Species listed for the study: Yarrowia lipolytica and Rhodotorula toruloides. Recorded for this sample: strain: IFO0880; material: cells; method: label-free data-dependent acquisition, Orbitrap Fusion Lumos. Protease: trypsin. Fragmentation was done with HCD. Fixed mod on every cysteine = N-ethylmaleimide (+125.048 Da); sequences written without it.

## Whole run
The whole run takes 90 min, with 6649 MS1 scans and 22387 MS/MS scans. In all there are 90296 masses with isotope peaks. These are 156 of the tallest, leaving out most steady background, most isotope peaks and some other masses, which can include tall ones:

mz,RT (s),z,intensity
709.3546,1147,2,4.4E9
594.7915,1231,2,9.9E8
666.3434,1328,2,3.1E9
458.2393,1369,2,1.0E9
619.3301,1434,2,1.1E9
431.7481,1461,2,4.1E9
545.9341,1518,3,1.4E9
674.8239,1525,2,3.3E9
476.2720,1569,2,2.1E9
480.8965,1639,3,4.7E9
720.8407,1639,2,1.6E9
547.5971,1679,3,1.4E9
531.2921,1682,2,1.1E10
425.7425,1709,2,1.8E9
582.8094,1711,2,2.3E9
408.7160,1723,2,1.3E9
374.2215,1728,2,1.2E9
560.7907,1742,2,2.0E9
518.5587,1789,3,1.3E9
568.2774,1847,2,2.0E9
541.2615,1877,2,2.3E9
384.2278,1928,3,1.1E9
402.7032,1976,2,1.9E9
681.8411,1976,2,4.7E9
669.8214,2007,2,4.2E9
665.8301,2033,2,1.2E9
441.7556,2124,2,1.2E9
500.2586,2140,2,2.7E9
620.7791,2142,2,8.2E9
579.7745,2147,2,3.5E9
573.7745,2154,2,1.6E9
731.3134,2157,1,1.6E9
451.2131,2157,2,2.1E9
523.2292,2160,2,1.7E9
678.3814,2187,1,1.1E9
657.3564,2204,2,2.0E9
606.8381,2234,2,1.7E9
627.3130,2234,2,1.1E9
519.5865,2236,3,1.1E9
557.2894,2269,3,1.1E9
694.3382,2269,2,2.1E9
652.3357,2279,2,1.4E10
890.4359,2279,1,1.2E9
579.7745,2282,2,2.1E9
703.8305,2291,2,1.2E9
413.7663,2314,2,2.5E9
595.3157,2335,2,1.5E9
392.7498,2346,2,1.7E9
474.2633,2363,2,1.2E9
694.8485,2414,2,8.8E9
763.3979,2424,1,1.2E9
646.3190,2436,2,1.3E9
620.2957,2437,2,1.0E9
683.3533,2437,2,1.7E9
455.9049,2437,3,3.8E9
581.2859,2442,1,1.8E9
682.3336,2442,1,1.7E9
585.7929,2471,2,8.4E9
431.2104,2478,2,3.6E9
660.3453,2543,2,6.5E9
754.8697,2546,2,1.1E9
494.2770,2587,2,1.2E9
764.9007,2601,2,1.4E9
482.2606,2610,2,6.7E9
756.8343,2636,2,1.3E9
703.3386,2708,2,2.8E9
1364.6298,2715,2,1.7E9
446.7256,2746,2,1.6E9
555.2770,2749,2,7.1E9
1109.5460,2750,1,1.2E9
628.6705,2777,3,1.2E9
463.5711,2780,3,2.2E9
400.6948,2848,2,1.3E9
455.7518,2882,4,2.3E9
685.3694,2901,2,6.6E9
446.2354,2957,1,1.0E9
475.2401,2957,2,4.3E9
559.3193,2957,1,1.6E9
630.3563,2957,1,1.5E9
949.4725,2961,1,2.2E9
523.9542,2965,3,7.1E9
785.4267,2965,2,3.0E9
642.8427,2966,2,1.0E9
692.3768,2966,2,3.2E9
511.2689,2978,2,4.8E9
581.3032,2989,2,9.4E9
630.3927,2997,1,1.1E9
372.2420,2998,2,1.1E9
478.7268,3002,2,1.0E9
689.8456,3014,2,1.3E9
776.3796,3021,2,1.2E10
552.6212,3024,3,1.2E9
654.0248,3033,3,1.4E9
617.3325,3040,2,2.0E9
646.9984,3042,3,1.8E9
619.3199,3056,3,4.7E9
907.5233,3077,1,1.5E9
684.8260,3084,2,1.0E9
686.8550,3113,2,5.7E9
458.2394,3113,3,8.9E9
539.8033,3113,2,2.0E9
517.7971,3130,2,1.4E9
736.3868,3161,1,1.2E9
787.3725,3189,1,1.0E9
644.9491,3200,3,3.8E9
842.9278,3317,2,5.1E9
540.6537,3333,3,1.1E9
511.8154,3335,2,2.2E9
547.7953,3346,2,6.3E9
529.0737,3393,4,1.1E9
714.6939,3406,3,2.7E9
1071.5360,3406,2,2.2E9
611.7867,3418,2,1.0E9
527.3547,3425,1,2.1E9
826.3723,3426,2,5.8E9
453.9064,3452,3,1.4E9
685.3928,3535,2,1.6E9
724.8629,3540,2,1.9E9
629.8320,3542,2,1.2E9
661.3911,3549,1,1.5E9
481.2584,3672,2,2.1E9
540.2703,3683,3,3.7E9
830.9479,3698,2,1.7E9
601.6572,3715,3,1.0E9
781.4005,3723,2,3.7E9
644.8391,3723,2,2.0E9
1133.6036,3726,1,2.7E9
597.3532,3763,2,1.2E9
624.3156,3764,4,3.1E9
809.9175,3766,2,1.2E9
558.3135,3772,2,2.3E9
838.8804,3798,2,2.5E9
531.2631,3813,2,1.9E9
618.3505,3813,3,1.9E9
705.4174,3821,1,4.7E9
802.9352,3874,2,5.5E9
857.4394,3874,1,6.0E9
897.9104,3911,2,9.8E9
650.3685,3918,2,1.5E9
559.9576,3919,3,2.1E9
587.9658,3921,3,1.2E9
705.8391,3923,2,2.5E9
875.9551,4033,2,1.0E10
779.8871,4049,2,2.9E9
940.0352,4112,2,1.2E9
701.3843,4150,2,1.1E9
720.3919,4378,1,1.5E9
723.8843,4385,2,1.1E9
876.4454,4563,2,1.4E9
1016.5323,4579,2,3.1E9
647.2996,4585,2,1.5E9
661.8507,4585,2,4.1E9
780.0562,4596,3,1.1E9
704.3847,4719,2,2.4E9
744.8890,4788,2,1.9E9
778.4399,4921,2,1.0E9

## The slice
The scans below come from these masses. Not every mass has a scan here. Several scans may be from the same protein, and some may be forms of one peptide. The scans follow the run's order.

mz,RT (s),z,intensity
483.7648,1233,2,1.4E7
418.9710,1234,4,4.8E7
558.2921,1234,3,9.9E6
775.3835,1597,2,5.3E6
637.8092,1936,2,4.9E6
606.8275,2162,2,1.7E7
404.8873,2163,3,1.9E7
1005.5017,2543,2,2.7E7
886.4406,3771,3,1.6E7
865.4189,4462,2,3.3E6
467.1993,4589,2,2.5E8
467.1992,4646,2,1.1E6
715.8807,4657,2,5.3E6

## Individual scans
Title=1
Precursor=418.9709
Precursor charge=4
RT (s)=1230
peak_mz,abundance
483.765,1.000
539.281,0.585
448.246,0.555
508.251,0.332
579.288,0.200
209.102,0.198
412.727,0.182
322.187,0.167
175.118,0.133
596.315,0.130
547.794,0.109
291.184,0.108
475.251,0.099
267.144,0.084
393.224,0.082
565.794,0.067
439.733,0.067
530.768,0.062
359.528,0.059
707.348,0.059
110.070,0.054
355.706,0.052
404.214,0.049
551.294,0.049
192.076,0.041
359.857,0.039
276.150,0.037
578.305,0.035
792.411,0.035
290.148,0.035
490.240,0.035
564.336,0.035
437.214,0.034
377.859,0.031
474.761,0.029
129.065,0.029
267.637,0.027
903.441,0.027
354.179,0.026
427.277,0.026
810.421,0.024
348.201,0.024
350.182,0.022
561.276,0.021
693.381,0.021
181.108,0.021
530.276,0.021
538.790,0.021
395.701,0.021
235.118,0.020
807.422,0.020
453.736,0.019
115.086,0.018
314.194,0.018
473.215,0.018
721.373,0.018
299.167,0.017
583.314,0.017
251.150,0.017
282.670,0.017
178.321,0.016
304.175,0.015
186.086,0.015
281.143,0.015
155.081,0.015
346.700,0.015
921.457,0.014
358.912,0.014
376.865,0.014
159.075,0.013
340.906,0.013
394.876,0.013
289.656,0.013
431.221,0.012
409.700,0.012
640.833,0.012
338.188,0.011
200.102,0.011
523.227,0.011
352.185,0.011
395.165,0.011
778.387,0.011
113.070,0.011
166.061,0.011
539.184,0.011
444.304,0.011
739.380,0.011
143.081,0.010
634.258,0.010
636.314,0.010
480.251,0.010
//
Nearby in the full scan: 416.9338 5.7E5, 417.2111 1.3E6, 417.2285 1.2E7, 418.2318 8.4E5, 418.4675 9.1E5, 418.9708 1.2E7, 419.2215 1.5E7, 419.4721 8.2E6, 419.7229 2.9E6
Fragment assignments: imm H 110.070; AA-CO internal 115.086; AA internal 143.081; y1 175.118; a2 181.108; AN internal 186.086; AQ internal 200.102; b2 209.102; HL internal 251.150; b6-H2O^2 281.143; y4-NH3^2 282.670; b6^2 290.148; y4^2 291.184; y7^3 299.167; b3-H2O 304.175; y2-NH3 314.194; b3 322.187; y5-H2O^2 346.700; b7^2 354.179; y5^2 355.706; b4 393.224; y6-NH3^2 404.214; y6^2 412.727; y3-NH3 427.277; HLAD internal 437.214; y7-NH3^2 439.733; y3 444.304; y7^2 448.246; y8-H2O^2 474.761; y8-NH3^2 475.251; y8^2 483.765; b5-H2O 490.240; b5 508.251; y9-H2O^2 538.790; y9-NH3^2 539.281; y9^2 547.794; a6 551.294; b6-H2O 561.276; y4-NH3 564.336; b6 579.288; y10^2 583.314; y5-NH3 693.381; b7 707.348; b8 778.387; y14-H2O^2 792.411; y6-NH3 807.422
Shortlist:
1. AHLADAQAANEHLRR	very high

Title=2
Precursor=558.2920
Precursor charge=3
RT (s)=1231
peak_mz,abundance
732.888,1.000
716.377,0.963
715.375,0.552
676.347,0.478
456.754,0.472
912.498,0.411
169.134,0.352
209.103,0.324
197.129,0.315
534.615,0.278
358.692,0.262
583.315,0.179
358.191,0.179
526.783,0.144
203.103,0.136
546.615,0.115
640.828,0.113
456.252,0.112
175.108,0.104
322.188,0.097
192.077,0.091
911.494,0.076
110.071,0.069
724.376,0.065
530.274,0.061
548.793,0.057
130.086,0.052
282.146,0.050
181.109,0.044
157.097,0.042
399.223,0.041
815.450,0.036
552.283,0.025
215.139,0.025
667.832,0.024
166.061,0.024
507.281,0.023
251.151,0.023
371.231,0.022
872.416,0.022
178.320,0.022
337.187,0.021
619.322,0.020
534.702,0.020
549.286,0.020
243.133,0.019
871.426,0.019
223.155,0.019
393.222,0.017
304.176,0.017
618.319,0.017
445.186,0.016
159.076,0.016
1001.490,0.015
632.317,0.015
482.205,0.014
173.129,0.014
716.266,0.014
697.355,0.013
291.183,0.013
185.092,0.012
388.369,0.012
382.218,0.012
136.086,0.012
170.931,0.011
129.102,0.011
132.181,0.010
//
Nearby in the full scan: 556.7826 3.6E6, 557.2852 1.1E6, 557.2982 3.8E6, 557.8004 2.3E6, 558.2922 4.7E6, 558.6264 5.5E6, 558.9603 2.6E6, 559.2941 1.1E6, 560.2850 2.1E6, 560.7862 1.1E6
Same neutral mass as scan 1, at another charge and at about the same time. The peaks in common include that scan's b2, b3, b4, y4^2 and y10^2.
Fragment assignments: imm H 110.071; a2 181.109; b2 209.103; y4^2 291.183; b3-H2O 304.176; b3 322.188; b4 393.222; y14^3 534.615; y10^2 583.315; y11-NH3^2 632.317; y11^2 640.828; y12-NH3^2 667.832; y12^2 676.347; y13-NH3^2 724.376; y13^2 732.888
Shortlist:
1. AHLADAQAANEHLRR	high
Likely also present: TTPVPSGNAAAK [z=2] - b2 203.103; b4 399.223; y7 618.319; y8 715.375; y10 911.494

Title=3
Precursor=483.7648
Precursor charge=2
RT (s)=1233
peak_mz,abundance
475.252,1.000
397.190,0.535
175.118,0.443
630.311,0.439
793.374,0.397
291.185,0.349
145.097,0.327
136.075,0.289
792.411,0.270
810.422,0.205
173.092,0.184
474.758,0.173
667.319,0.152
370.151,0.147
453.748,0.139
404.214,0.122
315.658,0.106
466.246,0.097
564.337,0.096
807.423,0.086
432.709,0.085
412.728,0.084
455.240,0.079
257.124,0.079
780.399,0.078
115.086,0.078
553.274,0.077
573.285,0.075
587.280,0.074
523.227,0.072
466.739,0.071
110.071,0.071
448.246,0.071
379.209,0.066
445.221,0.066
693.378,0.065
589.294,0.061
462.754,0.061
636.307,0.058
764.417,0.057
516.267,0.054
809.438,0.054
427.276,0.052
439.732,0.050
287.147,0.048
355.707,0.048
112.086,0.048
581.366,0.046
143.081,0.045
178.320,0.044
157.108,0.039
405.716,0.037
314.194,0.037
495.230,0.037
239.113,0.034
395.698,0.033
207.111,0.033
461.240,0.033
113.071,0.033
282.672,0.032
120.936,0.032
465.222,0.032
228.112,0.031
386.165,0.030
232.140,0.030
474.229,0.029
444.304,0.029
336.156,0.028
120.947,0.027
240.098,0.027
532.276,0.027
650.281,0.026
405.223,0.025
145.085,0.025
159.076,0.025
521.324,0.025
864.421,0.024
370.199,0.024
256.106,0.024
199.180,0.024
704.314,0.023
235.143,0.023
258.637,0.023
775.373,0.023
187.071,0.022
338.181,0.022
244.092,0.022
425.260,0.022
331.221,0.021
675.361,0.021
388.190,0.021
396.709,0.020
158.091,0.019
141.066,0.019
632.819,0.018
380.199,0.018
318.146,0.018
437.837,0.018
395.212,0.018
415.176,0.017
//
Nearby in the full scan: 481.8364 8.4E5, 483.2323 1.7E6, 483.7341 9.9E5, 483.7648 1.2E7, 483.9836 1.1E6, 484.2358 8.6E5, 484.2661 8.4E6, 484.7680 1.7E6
Against scan 1, the neutral mass is about 706.34 Da lighter. The two peak together, so the shorter may have broken off the longer in the ion source. The peaks in common include scan 1's y1, y3, y4^2, y5^2, y6^2 and y7^2.
Fragment assignments: imm H 110.071; imm R-NH3 112.086; a2 115.086; b2 143.081; y1-H2O 157.108; y1-NH3 158.091; y1 175.118; b3-H2O 239.113; b3-NH3 240.098; NE internal 244.092; b3 257.124; y4-NH3^2 282.672; y4^2 291.185; y2-NH3 314.194; y2 331.221; y5^2 355.707; b4 386.165; b7-NH3^2 388.190; b7^2 396.709; y6-NH3^2 404.214; y6^2 412.728; y3-NH3 427.276; y7-NH3^2 439.732; y3 444.304; y7^2 448.246; p-H2O^2 474.758; p-NH3^2 475.252; a5 495.230; b5 523.227; y4-NH3 564.337; y4 581.366; b6 636.307; y5-NH3 693.378; a7 764.417; b7-NH3 775.373; b7 792.411; y6-NH3 807.423
Shortlist:
1. AANEHLRR	very high

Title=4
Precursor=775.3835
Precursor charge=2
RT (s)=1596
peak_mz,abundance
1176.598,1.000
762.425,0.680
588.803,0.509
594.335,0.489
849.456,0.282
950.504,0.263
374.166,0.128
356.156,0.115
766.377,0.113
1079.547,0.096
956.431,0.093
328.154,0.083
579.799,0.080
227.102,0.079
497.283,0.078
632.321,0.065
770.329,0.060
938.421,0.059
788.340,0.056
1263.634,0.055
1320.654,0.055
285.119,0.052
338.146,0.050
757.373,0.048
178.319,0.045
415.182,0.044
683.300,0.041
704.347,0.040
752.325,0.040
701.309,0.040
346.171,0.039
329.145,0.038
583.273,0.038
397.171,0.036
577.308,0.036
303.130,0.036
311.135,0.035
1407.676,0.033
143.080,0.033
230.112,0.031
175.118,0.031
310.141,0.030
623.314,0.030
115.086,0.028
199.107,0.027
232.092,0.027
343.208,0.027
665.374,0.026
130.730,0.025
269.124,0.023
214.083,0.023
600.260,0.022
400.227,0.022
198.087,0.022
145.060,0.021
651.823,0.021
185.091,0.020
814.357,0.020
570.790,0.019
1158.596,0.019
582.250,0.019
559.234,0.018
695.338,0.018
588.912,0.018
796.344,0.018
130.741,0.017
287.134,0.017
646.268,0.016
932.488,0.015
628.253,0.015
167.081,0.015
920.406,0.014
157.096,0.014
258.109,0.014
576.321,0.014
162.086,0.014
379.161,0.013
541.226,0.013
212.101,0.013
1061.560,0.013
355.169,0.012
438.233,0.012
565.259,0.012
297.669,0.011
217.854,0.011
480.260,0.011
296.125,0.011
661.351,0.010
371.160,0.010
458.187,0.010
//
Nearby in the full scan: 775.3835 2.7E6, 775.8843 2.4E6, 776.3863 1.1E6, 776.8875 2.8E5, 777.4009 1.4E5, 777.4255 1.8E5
Fragment assignments: a2 115.086; b2 143.080; SG internal 145.060; SP-CO internal 157.096; SP-H2O internal 167.081; y1 175.118; SP internal 185.091; PE-CO internal 199.107; b3-H2O 212.101; SGS-H2O internal 214.083; PE internal 227.102; b3 230.112; SGS internal 232.092; b4-H2O 269.124; b4 287.134; ASGS internal 303.130; SGSP internal 329.145; y3 343.208; a5 346.171; b5-H2O 356.156; b5 374.166; y4 400.227; SPET internal 415.182; y5-NH3 480.260; y5 497.283; y6-NH3 577.308; y12-H2O^2 579.799; b7-H2O 582.250; PETSPA internal 583.273; y12^2 588.803; y6 594.335; b7 600.260; y13-H2O^2 623.314; y13^2 632.321; y14-H2O^2 651.823; y7 665.374; b8-H2O 683.300; y15-H2O^2 695.338; b8 701.309; y15^2 704.347; y8 762.425; p-H2O^2 766.377; b9-H2O 770.329; b9 788.340; y9 849.456; y10-H2O 932.488; b11-H2O 938.421; y10 950.504; b11 956.431; y11 1079.547; y12-H2O 1158.596; y12 1176.598; y13 1263.634; y14 1320.654; y15 1407.676
Shortlist:
1. AASGSPETSPAPPGPAR	very high

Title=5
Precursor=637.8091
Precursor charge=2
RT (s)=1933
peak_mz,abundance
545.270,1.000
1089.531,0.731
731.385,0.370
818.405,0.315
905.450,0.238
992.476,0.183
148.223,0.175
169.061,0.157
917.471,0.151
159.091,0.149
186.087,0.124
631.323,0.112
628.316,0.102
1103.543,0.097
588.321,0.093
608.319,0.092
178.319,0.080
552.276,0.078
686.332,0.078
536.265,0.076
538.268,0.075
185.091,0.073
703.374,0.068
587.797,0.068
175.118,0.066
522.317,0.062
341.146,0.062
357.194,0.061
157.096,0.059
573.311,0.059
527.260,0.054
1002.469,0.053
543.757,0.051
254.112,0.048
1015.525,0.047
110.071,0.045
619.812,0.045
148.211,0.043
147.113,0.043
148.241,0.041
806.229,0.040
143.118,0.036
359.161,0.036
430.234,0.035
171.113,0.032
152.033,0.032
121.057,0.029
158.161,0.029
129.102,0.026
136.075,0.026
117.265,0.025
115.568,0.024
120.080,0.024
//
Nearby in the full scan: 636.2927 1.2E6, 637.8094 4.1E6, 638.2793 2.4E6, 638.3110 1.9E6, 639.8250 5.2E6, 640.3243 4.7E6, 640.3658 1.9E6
Fragment assignments: imm F 120.080; PS-CO internal 157.096; b2-NH3 169.061; y1 175.118; PS internal 185.091; b2 186.087; y7-H2O^2 357.194; y4 430.234; y11-H2O^2 536.265; y11^2 545.270; y7 731.385; y8 818.405; y9 905.450; y10 992.476; y11 1089.531
Shortlist:
1. GQPSSSPFGGPTR	very high

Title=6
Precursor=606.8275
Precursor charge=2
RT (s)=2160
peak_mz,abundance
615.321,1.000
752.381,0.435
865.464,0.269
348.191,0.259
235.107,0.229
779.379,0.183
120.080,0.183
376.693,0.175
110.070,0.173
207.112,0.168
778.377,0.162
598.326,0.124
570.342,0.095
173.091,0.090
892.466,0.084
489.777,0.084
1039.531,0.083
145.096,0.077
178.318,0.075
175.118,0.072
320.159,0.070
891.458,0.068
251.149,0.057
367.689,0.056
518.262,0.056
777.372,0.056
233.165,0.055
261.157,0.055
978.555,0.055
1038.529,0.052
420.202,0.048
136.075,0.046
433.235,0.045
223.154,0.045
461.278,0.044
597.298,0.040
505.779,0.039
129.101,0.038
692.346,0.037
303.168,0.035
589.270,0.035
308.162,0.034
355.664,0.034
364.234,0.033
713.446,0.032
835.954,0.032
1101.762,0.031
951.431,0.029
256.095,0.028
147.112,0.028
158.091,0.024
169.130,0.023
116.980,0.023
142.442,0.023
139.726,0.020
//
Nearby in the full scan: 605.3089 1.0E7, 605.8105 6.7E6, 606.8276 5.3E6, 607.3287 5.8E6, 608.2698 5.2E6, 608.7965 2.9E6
Fragment assignments: imm H 110.070; imm F 120.080; y1-NH3 158.091; y1 175.118; a2 207.112; LH-CO internal 223.154; FI-CO internal 233.165; b2 235.107; LH internal 251.149; FI internal 261.157; y6^2 308.162; b3 348.191; ILH internal 364.234; y7-H2O^2 367.689; y7^2 376.693; y8^2 433.235; b4 461.278; y9^2 489.777; y5 518.262; a5 570.342; b5 598.326; y6 615.321; y7 752.381; y8 865.464; y9 978.555; b10 1038.529
Shortlist:
1. SFILHPSNAAR	very high

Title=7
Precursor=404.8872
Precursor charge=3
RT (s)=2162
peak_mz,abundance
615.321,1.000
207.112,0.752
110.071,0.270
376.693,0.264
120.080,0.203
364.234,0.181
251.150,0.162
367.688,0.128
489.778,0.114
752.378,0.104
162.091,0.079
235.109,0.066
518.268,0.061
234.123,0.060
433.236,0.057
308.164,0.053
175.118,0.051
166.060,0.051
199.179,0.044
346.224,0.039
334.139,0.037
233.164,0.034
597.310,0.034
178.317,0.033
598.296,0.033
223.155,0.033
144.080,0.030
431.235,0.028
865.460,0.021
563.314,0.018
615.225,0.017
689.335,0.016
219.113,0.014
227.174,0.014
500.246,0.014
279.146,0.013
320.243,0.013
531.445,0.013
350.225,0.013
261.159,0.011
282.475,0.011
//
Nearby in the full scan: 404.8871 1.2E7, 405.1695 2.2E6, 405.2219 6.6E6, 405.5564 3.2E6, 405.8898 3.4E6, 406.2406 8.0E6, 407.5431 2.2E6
The same neutral mass as scan 6, at another charge and at about the same time. The peaks in common include scan 6's y5, y6, y6^2, y7, y7^2, y8, y8^2 and y9^2.
Fragment assignments: imm H 110.071; imm F 120.080; y1 175.118; IL-CO internal 199.179; a2 207.112; LH-CO internal 223.155; IL internal 227.174; FI-CO internal 233.164; b2 235.109; LH internal 251.150; FI internal 261.159; y6^2 308.164; ILH internal 364.234; y7-H2O^2 367.688; y7^2 376.693; y4 431.235; y8^2 433.236; y9^2 489.778; y5 518.268; y10^2 563.314; y6-H2O 597.310; y6-NH3 598.296; y6 615.321; y7 752.378; y8 865.460
Shortlist:
1. SFILHPSNAAR	very high

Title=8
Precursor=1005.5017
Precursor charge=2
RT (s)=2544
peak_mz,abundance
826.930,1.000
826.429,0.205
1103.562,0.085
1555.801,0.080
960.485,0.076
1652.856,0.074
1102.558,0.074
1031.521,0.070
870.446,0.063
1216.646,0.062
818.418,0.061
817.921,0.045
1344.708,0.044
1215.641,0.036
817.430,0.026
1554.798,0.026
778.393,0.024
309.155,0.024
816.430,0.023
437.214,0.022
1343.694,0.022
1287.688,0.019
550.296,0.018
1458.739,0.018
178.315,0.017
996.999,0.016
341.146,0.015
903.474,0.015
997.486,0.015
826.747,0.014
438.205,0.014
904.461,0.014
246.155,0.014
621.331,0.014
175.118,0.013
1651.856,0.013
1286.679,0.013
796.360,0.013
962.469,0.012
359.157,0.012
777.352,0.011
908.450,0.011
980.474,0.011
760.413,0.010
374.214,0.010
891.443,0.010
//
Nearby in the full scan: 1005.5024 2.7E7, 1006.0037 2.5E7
Fragment assignments: y1 175.118; y2 246.155; PPN internal 309.155; b4-H2O 341.146; b4 359.157; y3 374.214; PPNGA internal 437.214; PPNGAL internal 550.296; b9-H2O 777.352; y9 816.430; y19-H2O^2 817.430; y19-NH3^2 817.921; y19-NH3^2 M+1 818.418; y19^2 826.429; b10 908.450; y11 960.485; p-NH3^2 996.999; y12 1031.521; y13 1102.558; y13 M+1 1103.562; y14 1215.641; y15 1286.679; y15 M+1 1287.688; y16 1343.694; y18 1554.798; y19 1651.856
Shortlist:
1. EAASPPNGALAAGSGGSGLAQAR	very high

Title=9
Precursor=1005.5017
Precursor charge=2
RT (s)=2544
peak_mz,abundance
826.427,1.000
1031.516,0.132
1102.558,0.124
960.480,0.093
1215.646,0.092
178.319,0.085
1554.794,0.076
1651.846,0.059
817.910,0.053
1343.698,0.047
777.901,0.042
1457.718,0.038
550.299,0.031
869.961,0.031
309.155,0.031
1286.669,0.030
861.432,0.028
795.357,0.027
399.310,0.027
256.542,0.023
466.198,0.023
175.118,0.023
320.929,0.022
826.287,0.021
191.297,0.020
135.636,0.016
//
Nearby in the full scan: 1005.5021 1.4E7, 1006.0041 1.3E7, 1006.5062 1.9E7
The same precursor as scan 8 and at about the same time. Shared peaks include that scan's y12, y13, y14, y15, y16, y18, y19 and y19^2.
Fragment assignments: y1 175.118; PPN internal 309.155; PPNGAL internal 550.299; y18^2 777.901; b9 795.357; y19-NH3^2 817.910; y19^2 826.427; y20-NH3^2 861.432; y11 960.480; y12 1031.516; y13 1102.558; y14 1215.646; y15 1286.669; y16 1343.698; y18 1554.794; y19 1651.846
Shortlist:
1. EAASPPNGALAAGSGGSGLAQAR	very high

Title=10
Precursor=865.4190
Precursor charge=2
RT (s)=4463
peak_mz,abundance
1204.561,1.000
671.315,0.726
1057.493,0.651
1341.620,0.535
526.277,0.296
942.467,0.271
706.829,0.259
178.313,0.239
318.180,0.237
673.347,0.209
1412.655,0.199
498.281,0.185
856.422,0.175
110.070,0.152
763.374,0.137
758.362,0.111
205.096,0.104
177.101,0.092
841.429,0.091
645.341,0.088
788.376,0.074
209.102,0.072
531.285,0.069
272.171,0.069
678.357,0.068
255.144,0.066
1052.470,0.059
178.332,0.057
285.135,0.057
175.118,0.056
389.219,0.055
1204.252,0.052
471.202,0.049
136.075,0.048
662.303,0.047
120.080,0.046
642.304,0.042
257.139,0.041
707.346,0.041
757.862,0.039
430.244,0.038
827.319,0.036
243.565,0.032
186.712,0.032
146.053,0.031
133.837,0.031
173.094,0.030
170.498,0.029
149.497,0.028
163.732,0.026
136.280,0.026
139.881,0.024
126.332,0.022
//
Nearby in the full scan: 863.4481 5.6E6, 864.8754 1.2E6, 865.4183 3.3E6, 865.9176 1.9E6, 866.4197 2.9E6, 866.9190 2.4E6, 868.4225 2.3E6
Fragment assignments: imm H 110.070; imm F 120.080; imm Y 136.075; y1 175.118; a2 177.101; b2 205.096; AH internal 209.102; y2-NH3 255.144; HF-CO internal 257.139; y2 272.171; HF internal 285.135; b3 318.180; b4 389.219; y4 430.244; AHFD internal 471.202; a5 498.281; b5 526.277; y5 531.285; y11-H2O^2 662.303; y11^2 671.315; b6 673.347; y6 678.357; y12^2 706.829; y13^2 763.374; b7 788.376; y7 841.429; p-H2O^2 856.422; y8 942.467; b9 1052.470; y9 1057.493; y10 1204.561; y11 1341.620; y12 1412.655
Shortlist:
1. GFLAHFDTYFTSAPR	very high

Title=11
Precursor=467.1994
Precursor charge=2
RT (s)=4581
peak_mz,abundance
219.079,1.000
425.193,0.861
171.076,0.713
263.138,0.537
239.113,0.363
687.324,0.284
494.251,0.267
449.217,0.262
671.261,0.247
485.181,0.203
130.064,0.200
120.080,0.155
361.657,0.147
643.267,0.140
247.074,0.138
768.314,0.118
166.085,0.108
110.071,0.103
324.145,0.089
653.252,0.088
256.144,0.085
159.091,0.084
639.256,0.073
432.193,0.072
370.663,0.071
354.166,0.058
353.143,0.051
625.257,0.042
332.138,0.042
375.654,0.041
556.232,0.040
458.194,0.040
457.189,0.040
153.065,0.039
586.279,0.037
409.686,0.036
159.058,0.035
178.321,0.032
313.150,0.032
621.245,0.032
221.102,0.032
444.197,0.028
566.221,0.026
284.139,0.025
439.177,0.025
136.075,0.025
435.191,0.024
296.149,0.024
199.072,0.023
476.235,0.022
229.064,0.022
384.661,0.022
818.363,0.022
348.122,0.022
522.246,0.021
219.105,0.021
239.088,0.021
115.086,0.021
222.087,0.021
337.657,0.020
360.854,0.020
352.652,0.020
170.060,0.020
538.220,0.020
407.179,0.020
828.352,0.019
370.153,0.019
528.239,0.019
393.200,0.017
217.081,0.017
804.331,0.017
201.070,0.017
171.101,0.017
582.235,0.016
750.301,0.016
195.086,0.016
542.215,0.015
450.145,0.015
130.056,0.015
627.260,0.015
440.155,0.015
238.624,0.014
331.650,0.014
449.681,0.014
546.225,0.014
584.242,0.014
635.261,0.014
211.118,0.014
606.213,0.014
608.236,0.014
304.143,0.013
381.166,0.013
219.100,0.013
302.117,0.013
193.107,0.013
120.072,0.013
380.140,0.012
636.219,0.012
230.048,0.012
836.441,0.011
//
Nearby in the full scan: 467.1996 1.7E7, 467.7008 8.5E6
Fragment assignments: imm H 110.071; a2 219.079; b2-H2O 229.064; b2 247.074; y6^2 409.686; p-H2O^2 458.194; b4-H2O 485.181; y5 687.324; y6 818.363
Shortlist:
1. DMQQHM(ox)K	low

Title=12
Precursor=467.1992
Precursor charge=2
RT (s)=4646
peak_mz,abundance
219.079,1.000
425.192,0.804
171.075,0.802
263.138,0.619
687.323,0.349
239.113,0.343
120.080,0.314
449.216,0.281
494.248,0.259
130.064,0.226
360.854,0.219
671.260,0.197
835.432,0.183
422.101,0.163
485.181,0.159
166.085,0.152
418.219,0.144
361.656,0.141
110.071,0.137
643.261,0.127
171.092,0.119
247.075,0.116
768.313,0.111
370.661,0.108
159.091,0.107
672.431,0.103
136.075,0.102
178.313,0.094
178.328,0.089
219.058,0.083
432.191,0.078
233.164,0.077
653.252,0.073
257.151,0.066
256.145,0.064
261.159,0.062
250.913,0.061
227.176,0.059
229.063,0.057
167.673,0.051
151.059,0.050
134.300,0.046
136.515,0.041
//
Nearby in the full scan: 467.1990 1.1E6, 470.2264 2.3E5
Fragment assignments: imm H 110.071; a2 219.079; b2-H2O 229.063; b2 247.075; b4-H2O 485.181; y5 687.323
Shortlist:
1. DMQQHM(ox)K	low

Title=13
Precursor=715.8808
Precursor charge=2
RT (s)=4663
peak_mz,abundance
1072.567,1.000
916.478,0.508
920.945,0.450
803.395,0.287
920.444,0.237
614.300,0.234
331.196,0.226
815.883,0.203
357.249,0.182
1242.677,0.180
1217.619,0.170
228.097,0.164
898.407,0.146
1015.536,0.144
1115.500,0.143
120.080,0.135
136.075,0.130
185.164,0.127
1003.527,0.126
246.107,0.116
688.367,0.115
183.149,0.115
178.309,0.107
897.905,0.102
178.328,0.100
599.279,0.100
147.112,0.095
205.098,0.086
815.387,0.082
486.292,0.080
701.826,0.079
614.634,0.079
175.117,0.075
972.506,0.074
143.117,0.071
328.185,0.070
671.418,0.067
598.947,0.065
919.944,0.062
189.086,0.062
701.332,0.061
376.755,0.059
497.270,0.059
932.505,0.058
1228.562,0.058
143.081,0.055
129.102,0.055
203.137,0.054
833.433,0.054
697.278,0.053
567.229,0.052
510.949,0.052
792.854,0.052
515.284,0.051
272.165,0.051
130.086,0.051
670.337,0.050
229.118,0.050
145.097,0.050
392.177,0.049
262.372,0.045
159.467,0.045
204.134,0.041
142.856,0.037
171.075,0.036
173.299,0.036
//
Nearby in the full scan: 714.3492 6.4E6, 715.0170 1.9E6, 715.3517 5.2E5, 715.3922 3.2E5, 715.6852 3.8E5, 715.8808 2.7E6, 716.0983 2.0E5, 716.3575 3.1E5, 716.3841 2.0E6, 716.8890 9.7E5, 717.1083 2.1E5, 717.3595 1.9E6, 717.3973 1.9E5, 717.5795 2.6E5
Fragment assignments: y1-H2O 129.102; y1-NH3 130.086; y1 147.112; b2-H2O 171.075; b2 189.086; b3-H2O 228.097; b3 246.107; VLD internal 328.185; y3 357.249; y4 486.292; b6-H2O 497.270; b6 515.284; y6 688.367; y7 803.395; y8 916.478; y9 1015.536; y10 1072.567; y12 1242.677
Shortlist:
1. STGIGVLDAMEPLK	very high

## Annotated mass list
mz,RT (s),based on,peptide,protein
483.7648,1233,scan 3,AANEHLRR,type I protein arginine methyltransferase (A0A0K3CLV8)
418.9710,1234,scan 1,AHLADAQAANEHLRR,type I protein arginine methyltransferase (A0A0K3CLV8)
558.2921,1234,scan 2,AHLADAQAANEHLRR,type I protein arginine methyltransferase (A0A0K3CLV8)
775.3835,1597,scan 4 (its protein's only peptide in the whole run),AASGSPETSPAPPGPAR,BY PROTMAP: gi|342319566|gb|EGU11513.1| Proteophosphoglycan ppg4 [Rhodotorula glutinis ATCC 204091] (A0A0K3CBW3) (rests on one peptide)
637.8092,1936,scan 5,GQPSSSPFGGPTR,non-specific serine/threonine protein kinase (A0A0K3C9W8)
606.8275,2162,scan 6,SFILHPSNAAR,type I protein arginine methyltransferase (A0A0K3CLV8)
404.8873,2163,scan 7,SFILHPSNAAR,type I protein arginine methyltransferase (A0A0K3CLV8)
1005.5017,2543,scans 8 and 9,EAASPPNGALAAGSGGSGLAQAR,non-specific serine/threonine protein kinase (A0A0K3C9W8)
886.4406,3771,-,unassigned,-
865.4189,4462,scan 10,GFLAHFDTYFTSAPR,type I protein arginine methyltransferase (A0A0K3CLV8)
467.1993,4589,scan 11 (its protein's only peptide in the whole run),DMQQHM(ox)K (uncertain),"FGENESH: predicted gene_15.228 protein (A0A0K3CUW6), if the peptide is right (rests on one peptide)"
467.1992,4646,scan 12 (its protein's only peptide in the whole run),DMQQHM(ox)K (uncertain),"FGENESH: predicted gene_15.228 protein (A0A0K3CUW6), if the peptide is right (rests on one peptide)"
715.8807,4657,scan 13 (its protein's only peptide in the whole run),STGIGVLDAMEPLK,COQ6 (rests on one peptide)

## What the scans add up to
- Scans 1, 2, 3, 6, 7 and 10: 4 peptides of type I protein arginine methyltransferase (FGENESH: predicted gene_11.285, A0A0K3CLV8). These scans cover residues 160-174, 247-257 and 462-476 of its 568 residues.
- Scans 5, 8 and 9: 2 peptides of non-specific serine/threonine protein kinase (FGENESH: predicted gene_2.335, A0A0K3C9W8). These scans cover residues 115-137 and 2612-2624 of its 2924 residues.